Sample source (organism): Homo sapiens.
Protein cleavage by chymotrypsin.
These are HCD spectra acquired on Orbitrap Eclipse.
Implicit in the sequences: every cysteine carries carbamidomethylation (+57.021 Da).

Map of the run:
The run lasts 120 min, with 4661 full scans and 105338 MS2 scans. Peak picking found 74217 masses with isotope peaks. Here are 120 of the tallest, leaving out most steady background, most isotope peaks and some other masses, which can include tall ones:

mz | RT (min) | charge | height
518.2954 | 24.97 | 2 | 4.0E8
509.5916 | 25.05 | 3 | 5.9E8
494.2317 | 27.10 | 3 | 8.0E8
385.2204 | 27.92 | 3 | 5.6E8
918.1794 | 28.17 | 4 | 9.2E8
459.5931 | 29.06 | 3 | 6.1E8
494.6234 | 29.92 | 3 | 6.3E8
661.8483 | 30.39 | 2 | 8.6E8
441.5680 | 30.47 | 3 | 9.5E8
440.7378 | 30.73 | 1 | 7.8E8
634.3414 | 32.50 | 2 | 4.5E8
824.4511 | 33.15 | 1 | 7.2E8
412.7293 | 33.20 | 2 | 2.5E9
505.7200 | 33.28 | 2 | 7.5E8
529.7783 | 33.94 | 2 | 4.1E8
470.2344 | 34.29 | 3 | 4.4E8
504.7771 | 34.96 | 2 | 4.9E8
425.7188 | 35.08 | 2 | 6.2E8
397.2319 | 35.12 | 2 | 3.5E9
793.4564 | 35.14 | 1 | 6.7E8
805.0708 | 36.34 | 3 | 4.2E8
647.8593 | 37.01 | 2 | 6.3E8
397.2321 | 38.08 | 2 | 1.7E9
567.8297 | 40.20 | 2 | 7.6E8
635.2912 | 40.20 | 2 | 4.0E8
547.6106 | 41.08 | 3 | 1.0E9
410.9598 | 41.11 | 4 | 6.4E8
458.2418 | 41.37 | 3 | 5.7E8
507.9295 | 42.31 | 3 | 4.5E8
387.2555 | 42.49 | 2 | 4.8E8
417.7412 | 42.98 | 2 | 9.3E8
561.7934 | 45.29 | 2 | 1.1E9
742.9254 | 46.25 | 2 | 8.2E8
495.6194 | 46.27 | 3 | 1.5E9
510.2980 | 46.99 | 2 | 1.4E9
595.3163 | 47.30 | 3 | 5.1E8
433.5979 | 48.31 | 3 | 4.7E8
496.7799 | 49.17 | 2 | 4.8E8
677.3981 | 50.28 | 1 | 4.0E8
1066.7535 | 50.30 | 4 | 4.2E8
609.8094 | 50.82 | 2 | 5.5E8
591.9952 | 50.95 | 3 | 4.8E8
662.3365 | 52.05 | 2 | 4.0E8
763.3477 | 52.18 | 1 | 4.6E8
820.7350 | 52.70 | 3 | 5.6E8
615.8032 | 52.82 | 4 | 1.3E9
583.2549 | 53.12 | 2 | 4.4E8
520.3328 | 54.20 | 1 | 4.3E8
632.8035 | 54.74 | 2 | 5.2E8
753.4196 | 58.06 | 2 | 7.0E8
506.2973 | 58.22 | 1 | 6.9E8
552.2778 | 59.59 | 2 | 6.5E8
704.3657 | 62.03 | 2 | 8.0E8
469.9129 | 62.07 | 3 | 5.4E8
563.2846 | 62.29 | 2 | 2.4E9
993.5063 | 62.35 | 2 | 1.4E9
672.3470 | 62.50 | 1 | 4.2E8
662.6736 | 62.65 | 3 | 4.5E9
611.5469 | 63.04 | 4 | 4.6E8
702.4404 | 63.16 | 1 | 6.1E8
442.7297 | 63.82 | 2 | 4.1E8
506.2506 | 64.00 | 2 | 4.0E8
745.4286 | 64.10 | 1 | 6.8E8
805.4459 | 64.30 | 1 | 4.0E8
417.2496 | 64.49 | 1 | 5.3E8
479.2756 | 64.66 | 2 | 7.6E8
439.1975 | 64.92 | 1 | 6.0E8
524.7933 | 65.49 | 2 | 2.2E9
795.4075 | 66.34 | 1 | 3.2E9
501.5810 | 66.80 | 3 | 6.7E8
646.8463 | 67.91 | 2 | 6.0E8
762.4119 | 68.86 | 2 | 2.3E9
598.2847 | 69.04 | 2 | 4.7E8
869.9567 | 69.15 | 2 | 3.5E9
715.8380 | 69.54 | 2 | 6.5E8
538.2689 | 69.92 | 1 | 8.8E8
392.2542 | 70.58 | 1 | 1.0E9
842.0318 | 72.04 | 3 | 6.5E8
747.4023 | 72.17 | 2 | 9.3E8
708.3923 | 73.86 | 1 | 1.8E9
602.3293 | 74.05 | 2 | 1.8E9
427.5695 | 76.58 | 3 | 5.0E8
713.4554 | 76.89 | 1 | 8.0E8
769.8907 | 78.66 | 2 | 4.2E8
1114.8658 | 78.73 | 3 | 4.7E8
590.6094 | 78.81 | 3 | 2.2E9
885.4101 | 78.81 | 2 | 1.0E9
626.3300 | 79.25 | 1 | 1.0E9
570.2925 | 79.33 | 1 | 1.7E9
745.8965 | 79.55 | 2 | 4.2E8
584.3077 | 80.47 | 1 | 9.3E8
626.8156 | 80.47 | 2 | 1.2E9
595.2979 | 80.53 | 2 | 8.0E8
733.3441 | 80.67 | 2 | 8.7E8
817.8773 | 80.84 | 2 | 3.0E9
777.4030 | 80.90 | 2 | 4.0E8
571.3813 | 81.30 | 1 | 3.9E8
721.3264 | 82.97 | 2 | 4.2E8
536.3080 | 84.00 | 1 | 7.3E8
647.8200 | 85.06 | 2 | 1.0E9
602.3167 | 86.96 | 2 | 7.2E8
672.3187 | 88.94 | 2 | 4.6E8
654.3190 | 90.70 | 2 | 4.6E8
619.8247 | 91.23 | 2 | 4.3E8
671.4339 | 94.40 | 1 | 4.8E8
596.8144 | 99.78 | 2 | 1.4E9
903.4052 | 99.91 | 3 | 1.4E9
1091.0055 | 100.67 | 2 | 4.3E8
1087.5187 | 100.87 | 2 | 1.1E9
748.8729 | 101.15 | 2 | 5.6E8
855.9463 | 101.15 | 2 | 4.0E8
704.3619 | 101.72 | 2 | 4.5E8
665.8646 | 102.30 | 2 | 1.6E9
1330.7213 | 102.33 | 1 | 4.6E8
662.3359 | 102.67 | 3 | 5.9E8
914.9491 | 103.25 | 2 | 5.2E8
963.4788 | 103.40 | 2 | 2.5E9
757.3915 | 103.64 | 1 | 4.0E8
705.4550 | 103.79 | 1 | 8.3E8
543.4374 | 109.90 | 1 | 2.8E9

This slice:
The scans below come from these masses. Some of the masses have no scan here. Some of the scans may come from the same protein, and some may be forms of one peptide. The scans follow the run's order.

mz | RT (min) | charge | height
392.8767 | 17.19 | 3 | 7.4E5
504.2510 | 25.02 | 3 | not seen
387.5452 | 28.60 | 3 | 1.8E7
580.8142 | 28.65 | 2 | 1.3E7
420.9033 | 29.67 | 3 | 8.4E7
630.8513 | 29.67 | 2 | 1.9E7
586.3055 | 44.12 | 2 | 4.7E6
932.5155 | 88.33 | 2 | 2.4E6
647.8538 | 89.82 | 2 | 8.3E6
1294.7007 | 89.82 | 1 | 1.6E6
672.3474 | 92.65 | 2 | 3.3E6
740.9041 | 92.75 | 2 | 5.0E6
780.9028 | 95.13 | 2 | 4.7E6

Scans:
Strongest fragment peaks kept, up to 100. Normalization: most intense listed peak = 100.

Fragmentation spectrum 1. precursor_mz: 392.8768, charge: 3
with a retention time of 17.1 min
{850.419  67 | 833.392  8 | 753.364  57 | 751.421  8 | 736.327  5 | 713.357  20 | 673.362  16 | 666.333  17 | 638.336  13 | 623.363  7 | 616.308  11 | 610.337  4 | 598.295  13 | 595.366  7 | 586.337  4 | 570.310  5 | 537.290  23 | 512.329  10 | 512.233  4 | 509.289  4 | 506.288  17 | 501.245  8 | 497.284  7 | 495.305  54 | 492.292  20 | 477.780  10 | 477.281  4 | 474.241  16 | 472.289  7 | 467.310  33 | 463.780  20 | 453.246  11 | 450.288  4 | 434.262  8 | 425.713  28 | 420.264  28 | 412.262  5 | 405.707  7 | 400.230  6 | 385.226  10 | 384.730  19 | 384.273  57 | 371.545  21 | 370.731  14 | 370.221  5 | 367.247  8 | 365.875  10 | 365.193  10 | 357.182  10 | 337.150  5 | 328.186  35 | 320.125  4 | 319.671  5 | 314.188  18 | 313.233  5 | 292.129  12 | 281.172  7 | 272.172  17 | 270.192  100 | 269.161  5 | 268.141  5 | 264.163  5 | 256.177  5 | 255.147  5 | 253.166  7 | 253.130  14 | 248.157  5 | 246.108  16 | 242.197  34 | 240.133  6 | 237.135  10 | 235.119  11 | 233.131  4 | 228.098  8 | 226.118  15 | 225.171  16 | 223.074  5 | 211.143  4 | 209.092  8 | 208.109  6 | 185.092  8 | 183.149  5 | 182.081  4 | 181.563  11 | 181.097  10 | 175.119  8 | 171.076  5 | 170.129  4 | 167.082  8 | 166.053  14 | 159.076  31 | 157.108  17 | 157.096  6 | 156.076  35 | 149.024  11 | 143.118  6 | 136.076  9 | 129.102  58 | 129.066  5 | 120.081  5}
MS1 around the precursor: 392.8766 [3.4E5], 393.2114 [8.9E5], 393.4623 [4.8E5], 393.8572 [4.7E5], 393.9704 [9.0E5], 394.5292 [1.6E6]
First choice: RVNREIVSGM(ox) 90%
Assigned peaks:
- b2-NH3++, 120.08
- y2-CH4SO, 159.08
- y1, 166.05
- y2, 223.07
- y3-CH4SO, 246.11
- b2, 256.18
- b5-NH3++, 319.67
- b5++, 328.19
- b3, 370.22
- p-CH4SO+++, 371.55
- b6++, 384.73
- b7++, 434.26
- b8++, 477.78
- b9-H2O++, 497.28
- b9++, 506.29
- b4-NH3, 509.29
- b5-NH3, 638.34
- b6-NH3, 751.42

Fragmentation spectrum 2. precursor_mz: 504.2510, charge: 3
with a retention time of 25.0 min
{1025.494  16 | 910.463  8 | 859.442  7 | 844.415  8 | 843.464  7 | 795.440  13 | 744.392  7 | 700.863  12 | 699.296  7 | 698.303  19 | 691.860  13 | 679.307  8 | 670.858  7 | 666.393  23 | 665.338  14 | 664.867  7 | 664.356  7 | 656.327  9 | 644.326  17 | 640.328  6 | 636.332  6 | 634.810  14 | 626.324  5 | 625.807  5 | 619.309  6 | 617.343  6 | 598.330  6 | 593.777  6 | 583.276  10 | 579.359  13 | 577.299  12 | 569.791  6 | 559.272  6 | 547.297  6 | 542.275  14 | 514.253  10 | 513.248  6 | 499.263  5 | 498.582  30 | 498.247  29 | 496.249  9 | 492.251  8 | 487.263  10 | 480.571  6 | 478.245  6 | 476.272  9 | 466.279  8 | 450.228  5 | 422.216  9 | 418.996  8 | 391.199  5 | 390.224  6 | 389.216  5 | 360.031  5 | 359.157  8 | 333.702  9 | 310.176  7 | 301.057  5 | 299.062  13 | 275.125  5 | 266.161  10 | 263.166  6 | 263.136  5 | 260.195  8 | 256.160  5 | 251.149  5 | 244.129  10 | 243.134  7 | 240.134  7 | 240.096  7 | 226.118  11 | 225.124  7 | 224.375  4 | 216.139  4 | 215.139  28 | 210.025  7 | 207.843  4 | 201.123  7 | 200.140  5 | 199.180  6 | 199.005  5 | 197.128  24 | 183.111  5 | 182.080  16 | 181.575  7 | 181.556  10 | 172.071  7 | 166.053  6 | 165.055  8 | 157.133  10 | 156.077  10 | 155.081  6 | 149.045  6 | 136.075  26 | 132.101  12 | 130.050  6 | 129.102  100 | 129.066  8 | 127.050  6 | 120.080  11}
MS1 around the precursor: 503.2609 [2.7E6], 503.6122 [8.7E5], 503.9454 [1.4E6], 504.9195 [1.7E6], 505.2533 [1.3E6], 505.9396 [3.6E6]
First choice: ELDKDDESLRKY 99%
Assigned peaks:
- Imm-Y, 136.08
- y1, 182.08
- a2, 215.14
- b2-H2O, 225.12
- b2, 243.13
- y2, 310.18
- y5++, 333.70
- internal DKD, 359.16
- y6-H2O++, 389.22
- y3, 466.28
- p-H2O+++, 498.25
- p-NH3+++, 498.58
- y8++, 513.25
- y9++, 577.30
- y4, 579.36
- b5-H2O, 583.28
- y10-H2O++, 625.81
- y10++, 634.81
- b11-H2O++, 656.33
- b11++, 665.34
- y5, 666.39
- b6-H2O, 698.30
- y6, 795.44
- y7, 910.46
- y8, 1025.49

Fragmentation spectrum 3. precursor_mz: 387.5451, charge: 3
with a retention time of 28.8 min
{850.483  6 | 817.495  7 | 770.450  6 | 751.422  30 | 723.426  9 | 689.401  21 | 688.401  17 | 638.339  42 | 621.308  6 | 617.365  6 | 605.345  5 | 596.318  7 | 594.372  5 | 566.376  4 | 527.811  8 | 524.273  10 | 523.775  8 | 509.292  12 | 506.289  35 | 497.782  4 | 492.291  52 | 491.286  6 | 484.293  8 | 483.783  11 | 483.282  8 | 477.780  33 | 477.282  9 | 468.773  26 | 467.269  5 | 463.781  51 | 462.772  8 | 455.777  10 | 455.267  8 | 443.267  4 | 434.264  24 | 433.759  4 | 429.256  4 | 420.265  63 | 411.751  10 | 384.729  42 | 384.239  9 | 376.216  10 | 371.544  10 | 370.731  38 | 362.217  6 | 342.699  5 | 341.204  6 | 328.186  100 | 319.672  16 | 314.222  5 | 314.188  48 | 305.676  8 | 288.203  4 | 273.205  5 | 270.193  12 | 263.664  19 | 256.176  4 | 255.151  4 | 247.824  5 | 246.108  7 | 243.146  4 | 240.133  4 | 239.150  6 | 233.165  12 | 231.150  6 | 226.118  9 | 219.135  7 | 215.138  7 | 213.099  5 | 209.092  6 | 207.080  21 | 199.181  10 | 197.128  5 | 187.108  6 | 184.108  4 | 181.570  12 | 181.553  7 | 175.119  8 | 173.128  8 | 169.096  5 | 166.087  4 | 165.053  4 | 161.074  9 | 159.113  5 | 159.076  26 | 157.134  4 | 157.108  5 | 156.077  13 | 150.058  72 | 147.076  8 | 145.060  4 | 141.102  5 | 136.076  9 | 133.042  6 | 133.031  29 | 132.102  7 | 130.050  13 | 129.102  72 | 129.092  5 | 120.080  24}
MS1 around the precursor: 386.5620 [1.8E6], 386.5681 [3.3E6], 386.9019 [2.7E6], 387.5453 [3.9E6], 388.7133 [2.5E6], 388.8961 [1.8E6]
Against scan 1, this peptide measures about 16.00 Da lighter. Recurring here: scan 1's b2, b5++, b6++, b7++, b8++ and b9++. Shifted by that mass: that scan's y1 to 150.06, y2 to 207.08.
First choice: RVNREIVSGM 99%
Assigned peaks:
- b2-NH3++, 120.08
- y1, 150.06
- y2, 207.08
- b2-NH3, 239.15
- b4-NH3++, 255.15
- b2, 256.18
- b4++, 263.66
- b5-NH3++, 319.67
- b5++, 328.19
- b6-NH3++, 376.22
- b6++, 384.73
- b7++, 434.26
- b8-H2O++, 468.77
- b8++, 477.78
- b9-NH3++, 497.78
- b9++, 506.29
- b4-NH3, 509.29
- b5-NH3, 638.34
- b6-NH3, 751.42
- b7-NH3, 850.48

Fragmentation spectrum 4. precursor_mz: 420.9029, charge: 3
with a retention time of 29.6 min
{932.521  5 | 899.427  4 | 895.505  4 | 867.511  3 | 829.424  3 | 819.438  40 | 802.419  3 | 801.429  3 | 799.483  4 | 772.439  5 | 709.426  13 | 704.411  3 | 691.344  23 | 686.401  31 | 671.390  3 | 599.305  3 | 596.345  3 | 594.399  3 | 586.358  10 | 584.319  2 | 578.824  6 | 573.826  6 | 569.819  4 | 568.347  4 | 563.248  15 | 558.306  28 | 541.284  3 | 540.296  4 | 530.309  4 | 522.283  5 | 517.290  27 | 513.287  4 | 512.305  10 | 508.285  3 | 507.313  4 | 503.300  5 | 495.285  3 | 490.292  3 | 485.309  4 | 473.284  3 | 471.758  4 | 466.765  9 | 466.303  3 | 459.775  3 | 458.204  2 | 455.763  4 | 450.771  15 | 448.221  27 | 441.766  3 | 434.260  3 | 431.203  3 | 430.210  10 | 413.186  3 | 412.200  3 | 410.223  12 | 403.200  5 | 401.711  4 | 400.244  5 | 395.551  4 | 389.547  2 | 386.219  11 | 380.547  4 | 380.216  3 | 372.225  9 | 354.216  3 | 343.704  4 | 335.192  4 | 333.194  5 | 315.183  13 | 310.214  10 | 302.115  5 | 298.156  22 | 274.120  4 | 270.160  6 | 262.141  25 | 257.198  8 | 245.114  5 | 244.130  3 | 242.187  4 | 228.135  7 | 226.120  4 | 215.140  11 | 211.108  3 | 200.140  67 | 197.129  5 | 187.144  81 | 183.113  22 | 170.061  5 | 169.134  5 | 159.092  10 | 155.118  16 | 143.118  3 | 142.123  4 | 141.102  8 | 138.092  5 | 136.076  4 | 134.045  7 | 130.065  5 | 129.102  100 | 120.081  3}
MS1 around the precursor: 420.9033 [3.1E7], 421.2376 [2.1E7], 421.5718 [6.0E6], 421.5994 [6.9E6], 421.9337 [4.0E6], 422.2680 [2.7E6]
First choice: NLTIKKDWKD 99%
Assigned peaks:
- y1, 134.05
- Imm-W, 159.09
- a2, 200.14
- b2-NH3, 211.11
- b2, 228.14
- y2-H2O, 244.13
- y2-NH3, 245.11
- y2, 262.14
- internal KKD, 372.23
- y6-NH3++, 401.71
- y6++, 410.22
- y3-H2O, 430.21
- y3, 448.22
- y7++, 466.77
- internal IKKD, 485.31
- y8-H2O++, 508.29
- y8++, 517.29
- internal KKDW, 558.31
- y4, 563.25
- y9++, 573.83
- y5, 691.34
- y6-H2O, 801.43
- y6-NH3, 802.42
- y6, 819.44
- y7, 932.52

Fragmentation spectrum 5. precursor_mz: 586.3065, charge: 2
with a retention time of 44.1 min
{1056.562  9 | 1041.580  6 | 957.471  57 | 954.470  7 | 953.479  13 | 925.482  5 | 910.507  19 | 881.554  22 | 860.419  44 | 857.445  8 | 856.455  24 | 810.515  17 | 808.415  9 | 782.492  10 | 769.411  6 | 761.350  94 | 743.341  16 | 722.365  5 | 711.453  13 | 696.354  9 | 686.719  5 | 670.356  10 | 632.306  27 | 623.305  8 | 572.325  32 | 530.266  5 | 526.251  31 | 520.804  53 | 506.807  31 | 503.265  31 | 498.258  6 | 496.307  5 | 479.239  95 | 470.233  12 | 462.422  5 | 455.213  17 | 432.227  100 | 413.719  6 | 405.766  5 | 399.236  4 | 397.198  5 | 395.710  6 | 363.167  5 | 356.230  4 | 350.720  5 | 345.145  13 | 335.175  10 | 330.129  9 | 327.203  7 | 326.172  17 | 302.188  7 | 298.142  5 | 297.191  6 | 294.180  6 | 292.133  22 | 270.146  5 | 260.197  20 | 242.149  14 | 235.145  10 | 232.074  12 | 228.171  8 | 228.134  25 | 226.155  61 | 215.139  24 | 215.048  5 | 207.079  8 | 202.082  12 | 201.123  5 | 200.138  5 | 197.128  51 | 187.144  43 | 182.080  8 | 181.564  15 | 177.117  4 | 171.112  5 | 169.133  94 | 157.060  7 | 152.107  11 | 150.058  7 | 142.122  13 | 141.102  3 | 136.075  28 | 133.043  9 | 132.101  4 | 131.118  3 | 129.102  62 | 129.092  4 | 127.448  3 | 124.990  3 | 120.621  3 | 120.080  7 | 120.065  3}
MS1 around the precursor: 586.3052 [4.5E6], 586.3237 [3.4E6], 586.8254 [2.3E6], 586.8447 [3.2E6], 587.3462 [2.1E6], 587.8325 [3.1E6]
First choice: LTPVEEAPKGM 99%
Assigned peaks:
- y1, 150.06
- a2, 187.14
- b2-H2O, 197.13
- y2, 207.08
- b2, 215.14
- b3-H2O, 294.18
- internal APK, 297.19
- internal EAP, 298.14
- internal PVE, 326.17
- internal EEA, 330.13
- y3, 335.18
- y4, 432.23
- internal PVEE, 455.21
- y9-H2O++, 470.23
- y9++, 479.24
- y5, 503.27
- internal PVEEA, 526.25
- internal PVEEAP, 623.31
- y6, 632.31
- b7-H2O, 722.37
- y7-H2O, 743.34
- y7, 761.35
- y8, 860.42
- y9, 957.47

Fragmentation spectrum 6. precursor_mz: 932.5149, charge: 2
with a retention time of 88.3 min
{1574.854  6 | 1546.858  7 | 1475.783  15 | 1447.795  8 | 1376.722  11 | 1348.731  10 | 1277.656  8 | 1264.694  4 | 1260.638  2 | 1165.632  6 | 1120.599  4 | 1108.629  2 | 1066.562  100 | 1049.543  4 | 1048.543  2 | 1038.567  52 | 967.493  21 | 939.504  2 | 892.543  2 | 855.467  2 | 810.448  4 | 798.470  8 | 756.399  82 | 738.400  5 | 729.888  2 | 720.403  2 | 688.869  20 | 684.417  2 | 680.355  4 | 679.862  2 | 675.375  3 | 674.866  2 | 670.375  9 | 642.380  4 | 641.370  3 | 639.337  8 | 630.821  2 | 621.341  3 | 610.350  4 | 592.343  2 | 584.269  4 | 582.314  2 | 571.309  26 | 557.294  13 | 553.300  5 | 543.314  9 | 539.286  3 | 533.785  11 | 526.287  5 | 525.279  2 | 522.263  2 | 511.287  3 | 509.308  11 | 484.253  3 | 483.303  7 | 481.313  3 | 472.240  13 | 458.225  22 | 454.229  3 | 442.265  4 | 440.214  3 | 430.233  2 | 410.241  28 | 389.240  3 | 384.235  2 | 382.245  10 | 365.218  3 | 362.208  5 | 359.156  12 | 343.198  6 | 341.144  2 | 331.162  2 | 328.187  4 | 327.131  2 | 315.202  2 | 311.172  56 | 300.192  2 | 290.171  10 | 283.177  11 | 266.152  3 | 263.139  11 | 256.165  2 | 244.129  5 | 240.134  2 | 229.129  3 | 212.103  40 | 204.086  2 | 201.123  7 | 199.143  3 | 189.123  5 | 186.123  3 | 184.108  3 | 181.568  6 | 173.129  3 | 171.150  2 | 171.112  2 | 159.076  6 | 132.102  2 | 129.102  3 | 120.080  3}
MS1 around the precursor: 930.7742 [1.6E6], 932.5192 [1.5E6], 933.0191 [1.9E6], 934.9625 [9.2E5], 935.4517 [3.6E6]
First choice: GRVAVSADPNVPNVVVTGL 99%
Assigned peaks:
- y1, 132.10
- internal SA, 159.08
- y2-H2O, 171.11
- internal VV-CO, 171.15
- internal VT-CO, 173.13
- internal PN-CO, 184.11
- y2, 189.12
- internal VV, 199.14
- internal VT, 201.12
- internal PN, 212.10
- y3, 290.17
- internal VVT, 300.19
- internal PNV, 311.17
- internal DPN, 327.13
- b4, 384.24
- y4, 389.24
- internal VPNV, 410.24
- b5, 483.30
- b10++, 484.25
- internal PNVVV, 509.31
- internal PNVPN, 522.26
- b11++, 533.79
- b12++, 582.31
- internal PNVVVT, 610.35
- b13-NH3++, 630.82
- b13++, 639.34
- b7, 641.37
- b14-H2O++, 679.86
- b14-NH3++, 680.36
- b14++, 688.87
- b15-NH3++, 729.89
- b15++, 738.40
- b8, 756.40
- y8, 798.47
- a10, 939.50
- b10, 967.49
- a11, 1038.57
- b11-H2O, 1048.54
- b11-NH3, 1049.54
- b11, 1066.56
- y11, 1108.63
- b13-NH3, 1260.64
- b13, 1277.66
- a14, 1348.73
- b14, 1376.72
- a15, 1447.80
- b15, 1475.78
- a16, 1546.86
- b16, 1574.85

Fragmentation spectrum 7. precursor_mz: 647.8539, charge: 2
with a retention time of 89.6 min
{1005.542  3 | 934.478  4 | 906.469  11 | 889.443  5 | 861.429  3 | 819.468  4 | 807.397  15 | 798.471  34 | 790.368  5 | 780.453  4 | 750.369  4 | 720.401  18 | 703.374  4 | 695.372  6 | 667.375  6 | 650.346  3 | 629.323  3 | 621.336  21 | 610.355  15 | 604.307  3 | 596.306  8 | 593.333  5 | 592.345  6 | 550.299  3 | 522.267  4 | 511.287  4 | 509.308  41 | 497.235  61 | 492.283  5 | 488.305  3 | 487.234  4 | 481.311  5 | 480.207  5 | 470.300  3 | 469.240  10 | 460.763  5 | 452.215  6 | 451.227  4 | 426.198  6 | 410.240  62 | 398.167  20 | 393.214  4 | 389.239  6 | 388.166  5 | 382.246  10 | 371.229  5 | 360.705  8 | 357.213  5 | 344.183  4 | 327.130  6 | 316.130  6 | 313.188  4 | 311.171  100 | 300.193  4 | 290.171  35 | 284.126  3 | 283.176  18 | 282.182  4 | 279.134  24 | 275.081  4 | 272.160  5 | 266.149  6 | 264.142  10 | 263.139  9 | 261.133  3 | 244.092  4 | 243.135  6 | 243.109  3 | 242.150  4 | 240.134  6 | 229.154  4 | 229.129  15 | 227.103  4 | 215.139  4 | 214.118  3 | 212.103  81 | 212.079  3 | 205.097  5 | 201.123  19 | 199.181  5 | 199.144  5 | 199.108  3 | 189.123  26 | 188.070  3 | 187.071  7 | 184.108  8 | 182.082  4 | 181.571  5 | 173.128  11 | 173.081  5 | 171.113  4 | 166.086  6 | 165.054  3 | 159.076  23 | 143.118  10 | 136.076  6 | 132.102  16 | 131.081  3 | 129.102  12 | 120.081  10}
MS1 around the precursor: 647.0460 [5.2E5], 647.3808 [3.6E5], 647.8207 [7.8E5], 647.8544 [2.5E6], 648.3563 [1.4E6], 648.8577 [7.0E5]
Against scan 6, this peptide measures about 569.32 Da lighter. The peaks in common include scan 6's y1, y2, y3, y4 and y8. Shifted by that mass: scan 6's b8 to 187.07 (b2 here), b10 to 398.17 (b4 here), b11 to 497.24 (b5 here), b14 to 807.40 (b8 here), b15 to 906.47 (b9 here).
First choice: ADPNVPNVVVTGL 99%
Assigned peaks:
- y1, 132.10
- a2, 159.08
- y2-H2O, 171.11
- b2, 187.07
- y2, 189.12
- y3-H2O, 272.16
- internal VVT-H2O, 282.18
- b3, 284.13
- y3, 290.17
- internal VVT, 300.19
- internal PNV, 311.17
- internal NVV, 313.19
- internal DPN, 327.13
- internal VVTG, 357.21
- y4-H2O, 371.23
- y4, 389.24
- b4, 398.17
- internal VPNV, 410.24
- internal DPNV, 426.20
- a5, 469.24
- y5-H2O, 470.30
- b5-NH3, 480.21
- y5, 488.31
- b5, 497.24
- internal PNVVV, 509.31
- internal PNVPN, 522.27
- internal PNVVVT, 610.36
- internal PNVPNV, 621.34
- y8-H2O, 780.45
- b8-NH3, 790.37
- y8, 798.47
- b8, 807.40
- b9-NH3, 889.44
- b9, 906.47
- b10, 1005.54

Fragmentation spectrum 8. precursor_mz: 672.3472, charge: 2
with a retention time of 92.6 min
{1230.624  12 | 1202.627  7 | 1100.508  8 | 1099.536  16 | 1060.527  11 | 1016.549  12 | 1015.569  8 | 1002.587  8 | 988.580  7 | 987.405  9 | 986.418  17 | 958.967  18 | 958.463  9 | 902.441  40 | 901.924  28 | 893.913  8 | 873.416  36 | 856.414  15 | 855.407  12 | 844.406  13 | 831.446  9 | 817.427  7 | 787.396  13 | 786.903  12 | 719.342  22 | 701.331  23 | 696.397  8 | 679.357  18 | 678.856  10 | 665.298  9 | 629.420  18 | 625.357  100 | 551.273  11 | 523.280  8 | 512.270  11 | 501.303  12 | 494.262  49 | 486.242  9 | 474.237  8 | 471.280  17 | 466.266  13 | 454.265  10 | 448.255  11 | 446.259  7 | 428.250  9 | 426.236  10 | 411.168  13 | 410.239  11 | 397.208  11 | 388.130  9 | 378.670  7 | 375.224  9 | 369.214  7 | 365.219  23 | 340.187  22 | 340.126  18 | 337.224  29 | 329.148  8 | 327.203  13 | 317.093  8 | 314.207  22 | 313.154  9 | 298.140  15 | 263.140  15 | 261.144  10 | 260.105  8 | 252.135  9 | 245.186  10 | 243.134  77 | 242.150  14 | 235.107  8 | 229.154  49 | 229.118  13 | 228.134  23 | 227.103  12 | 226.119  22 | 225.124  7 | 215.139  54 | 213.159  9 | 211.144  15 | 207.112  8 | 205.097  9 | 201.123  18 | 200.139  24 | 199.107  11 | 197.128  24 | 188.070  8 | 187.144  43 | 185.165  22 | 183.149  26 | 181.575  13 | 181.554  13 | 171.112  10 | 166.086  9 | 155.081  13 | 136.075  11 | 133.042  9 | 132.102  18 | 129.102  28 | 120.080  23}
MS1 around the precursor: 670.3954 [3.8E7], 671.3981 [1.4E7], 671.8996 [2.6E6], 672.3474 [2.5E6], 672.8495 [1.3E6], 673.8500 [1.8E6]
First choice: TLVCSSAPGPLEL 99%
Assigned peaks:
- y1, 132.10
- Imm-C(cam), 133.04
- a2, 187.14
- b2-H2O, 197.13
- b2, 215.14
- internal APG, 226.12
- y2-H2O, 243.13
- internal PGP, 252.14
- y2, 261.14
- b3, 314.21
- internal PLE, 340.19
- internal PGPL, 365.22
- internal GPLE, 397.21
- y4, 471.28
- b4, 474.24
- internal PGPLE, 494.26
- y6, 625.36
- y7, 696.40
- b7-H2O, 701.33
- b7, 719.34
- b9-H2O, 855.41
- b9, 873.42

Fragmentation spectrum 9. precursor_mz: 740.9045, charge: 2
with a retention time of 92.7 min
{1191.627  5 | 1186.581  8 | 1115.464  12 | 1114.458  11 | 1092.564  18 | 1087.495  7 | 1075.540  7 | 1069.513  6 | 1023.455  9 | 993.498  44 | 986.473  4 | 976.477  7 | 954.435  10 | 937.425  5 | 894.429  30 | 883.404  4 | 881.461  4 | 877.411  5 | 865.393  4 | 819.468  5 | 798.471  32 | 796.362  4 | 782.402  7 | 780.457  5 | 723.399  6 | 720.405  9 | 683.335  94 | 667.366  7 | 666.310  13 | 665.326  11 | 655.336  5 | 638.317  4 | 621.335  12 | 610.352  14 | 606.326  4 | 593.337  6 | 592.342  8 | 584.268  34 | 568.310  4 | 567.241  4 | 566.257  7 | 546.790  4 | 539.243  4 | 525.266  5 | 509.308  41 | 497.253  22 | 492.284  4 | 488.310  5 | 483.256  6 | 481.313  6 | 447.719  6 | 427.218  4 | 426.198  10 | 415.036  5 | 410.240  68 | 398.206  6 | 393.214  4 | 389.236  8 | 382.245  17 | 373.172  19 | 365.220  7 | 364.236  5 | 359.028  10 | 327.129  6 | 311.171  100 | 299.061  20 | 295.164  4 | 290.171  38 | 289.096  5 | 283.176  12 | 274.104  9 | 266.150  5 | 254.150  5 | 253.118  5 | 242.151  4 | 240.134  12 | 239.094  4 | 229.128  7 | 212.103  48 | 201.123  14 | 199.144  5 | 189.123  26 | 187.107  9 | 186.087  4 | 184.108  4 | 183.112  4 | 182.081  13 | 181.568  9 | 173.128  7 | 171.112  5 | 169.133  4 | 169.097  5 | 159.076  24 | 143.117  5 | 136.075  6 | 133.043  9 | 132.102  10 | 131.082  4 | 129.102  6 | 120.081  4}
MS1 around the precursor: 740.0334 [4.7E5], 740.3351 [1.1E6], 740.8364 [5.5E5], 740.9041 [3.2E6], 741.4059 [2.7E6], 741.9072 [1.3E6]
Compared with scan 7, this peptide measures about 186.10 Da heavier. The peaks in common include that scan's y1, y2, y3, y4, y5 and y8. Shifted by that mass: scan 7's b2 to 373.17 (b4 here), b4 to 584.27 (b6 here), b5 to 683.34 (b7 here), b8 to 993.50 (b10 here), b9 to 1092.56 (b11 here).
First choice: VSADPNVPNVVVTGL 99%
Assigned peaks:
- y1, 132.10
- b2-H2O, 169.10
- y2-H2O, 171.11
- b2, 187.11
- y2, 189.12
- b3-H2O, 240.13
- internal SAD, 274.10
- y3, 290.17
- internal PNV, 311.17
- internal DPN, 327.13
- b4, 373.17
- y4, 389.24
- internal VPNV, 410.24
- internal DPNV, 426.20
- y5, 488.31
- internal PNVVV, 509.31
- b6-H2O, 566.26
- b6-NH3, 567.24
- b6, 584.27
- internal PNVVVT, 610.35
- internal PNVPNV, 621.34
- a7, 655.34
- b7-H2O, 665.33
- b7-NH3, 666.31
- b7, 683.34
- y8-H2O, 780.46
- y8, 798.47
- b9-NH3, 877.41
- b9, 894.43
- b10-NH3, 976.48
- b10, 993.50
- b11-NH3, 1075.54
- b11, 1092.56
- b12, 1191.63

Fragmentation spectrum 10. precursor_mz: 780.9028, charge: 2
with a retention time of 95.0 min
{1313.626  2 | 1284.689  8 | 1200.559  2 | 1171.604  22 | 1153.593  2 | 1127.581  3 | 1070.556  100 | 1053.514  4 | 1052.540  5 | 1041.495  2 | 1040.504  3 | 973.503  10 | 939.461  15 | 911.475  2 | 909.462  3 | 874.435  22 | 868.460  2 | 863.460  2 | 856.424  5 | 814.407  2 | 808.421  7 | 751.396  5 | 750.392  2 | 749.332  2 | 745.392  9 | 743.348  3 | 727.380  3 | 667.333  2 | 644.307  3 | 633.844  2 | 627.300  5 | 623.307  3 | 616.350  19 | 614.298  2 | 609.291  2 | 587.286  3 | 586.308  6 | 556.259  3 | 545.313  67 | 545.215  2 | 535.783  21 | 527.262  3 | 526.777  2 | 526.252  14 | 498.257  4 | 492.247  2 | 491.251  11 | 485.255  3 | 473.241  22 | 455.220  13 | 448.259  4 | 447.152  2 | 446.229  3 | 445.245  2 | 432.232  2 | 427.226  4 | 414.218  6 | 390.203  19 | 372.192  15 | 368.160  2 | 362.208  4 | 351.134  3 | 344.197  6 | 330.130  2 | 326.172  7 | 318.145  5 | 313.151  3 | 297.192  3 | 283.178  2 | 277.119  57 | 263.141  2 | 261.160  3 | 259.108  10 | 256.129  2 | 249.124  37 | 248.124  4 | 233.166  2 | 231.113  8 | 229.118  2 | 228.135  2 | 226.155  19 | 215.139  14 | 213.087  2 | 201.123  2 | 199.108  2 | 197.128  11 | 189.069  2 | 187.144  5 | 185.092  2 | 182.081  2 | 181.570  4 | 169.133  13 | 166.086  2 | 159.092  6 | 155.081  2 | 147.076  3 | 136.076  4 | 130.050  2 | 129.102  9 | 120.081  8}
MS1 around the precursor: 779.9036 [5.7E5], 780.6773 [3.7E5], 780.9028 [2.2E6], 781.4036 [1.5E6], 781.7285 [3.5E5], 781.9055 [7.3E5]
First choice: EFLTPVEEAPKGML 99%
Assigned peaks:
- Imm-F, 120.08
- internal PV-CO, 169.13
- internal LT-CO, 187.14
- internal GM, 189.07
- internal PV, 197.13
- internal TP, 199.11
- internal VE-CO, 201.12
- internal LT, 215.14
- internal PK, 226.16
- internal VE, 229.12
- internal FL-CO, 233.17
- a2, 249.12
- b2-H2O, 259.11
- internal FL, 261.16
- y2, 263.14
- b2, 277.12
- internal PKG, 283.18
- internal APK, 297.19
- internal PVE, 326.17
- internal EEA, 330.13
- a3, 362.21
- b3-H2O, 372.19
- b3, 390.20
- internal PKGM, 414.22
- y4, 448.26
- b4-H2O, 473.24
- b4, 491.25
- internal PVEEA, 526.25
- y10-H2O++, 526.78
- y10++, 535.78
- y5, 545.31
- y11++, 586.31
- y6, 616.35
- internal PVEEAP, 623.31
- y12-H2O++, 633.84
- y7-H2O, 727.38
- y7, 745.39
- y8-H2O, 856.42
- y8, 874.44
- y9, 973.50
- y10-H2O, 1052.54
- y10, 1070.56
- y11-H2O, 1153.59
- y11, 1171.60
- y12, 1284.69

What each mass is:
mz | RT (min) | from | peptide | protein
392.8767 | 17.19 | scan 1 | RVNREIVSGM(ox) | ARHGDIA
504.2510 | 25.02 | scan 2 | ELDKDDESLRKY | ARHGDIA
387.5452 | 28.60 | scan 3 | RVNREIVSGM | ARHGDIA
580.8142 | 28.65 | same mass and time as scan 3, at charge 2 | RVNREIVSGM | ARHGDIA
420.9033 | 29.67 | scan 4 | NLTIKKDWKD | ARHGDIA
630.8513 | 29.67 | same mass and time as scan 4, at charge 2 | NLTIKKDWKD | ARHGDIA
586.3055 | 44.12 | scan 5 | LTPVEEAPKGM | ARHGDIA (or a close relative)
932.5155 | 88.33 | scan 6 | GRVAVSADPNVPNVVVTGL | ARHGDIA
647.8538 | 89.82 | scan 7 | ADPNVPNVVVTGL | ARHGDIA
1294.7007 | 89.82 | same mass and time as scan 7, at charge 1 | ADPNVPNVVVTGL | ARHGDIA
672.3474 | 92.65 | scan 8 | TLVCSSAPGPLEL | ARHGDIA
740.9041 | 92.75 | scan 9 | VSADPNVPNVVVTGL | ARHGDIA
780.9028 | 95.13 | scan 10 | EFLTPVEEAPKGML | ARHGDIA (or a close relative)

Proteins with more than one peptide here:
- Scans 1, 2, 3, 4, 5, 6, 7, 8, 9 and 10: 9 peptides of Rho GDP-dissociation inhibitor 1 (ARHGDIA, P52565). These scans cover residues 40-51, 57-88, 117-126, 157-170 and 195-204 of its 204 residues. 2 of the peptides could also come from a close relative.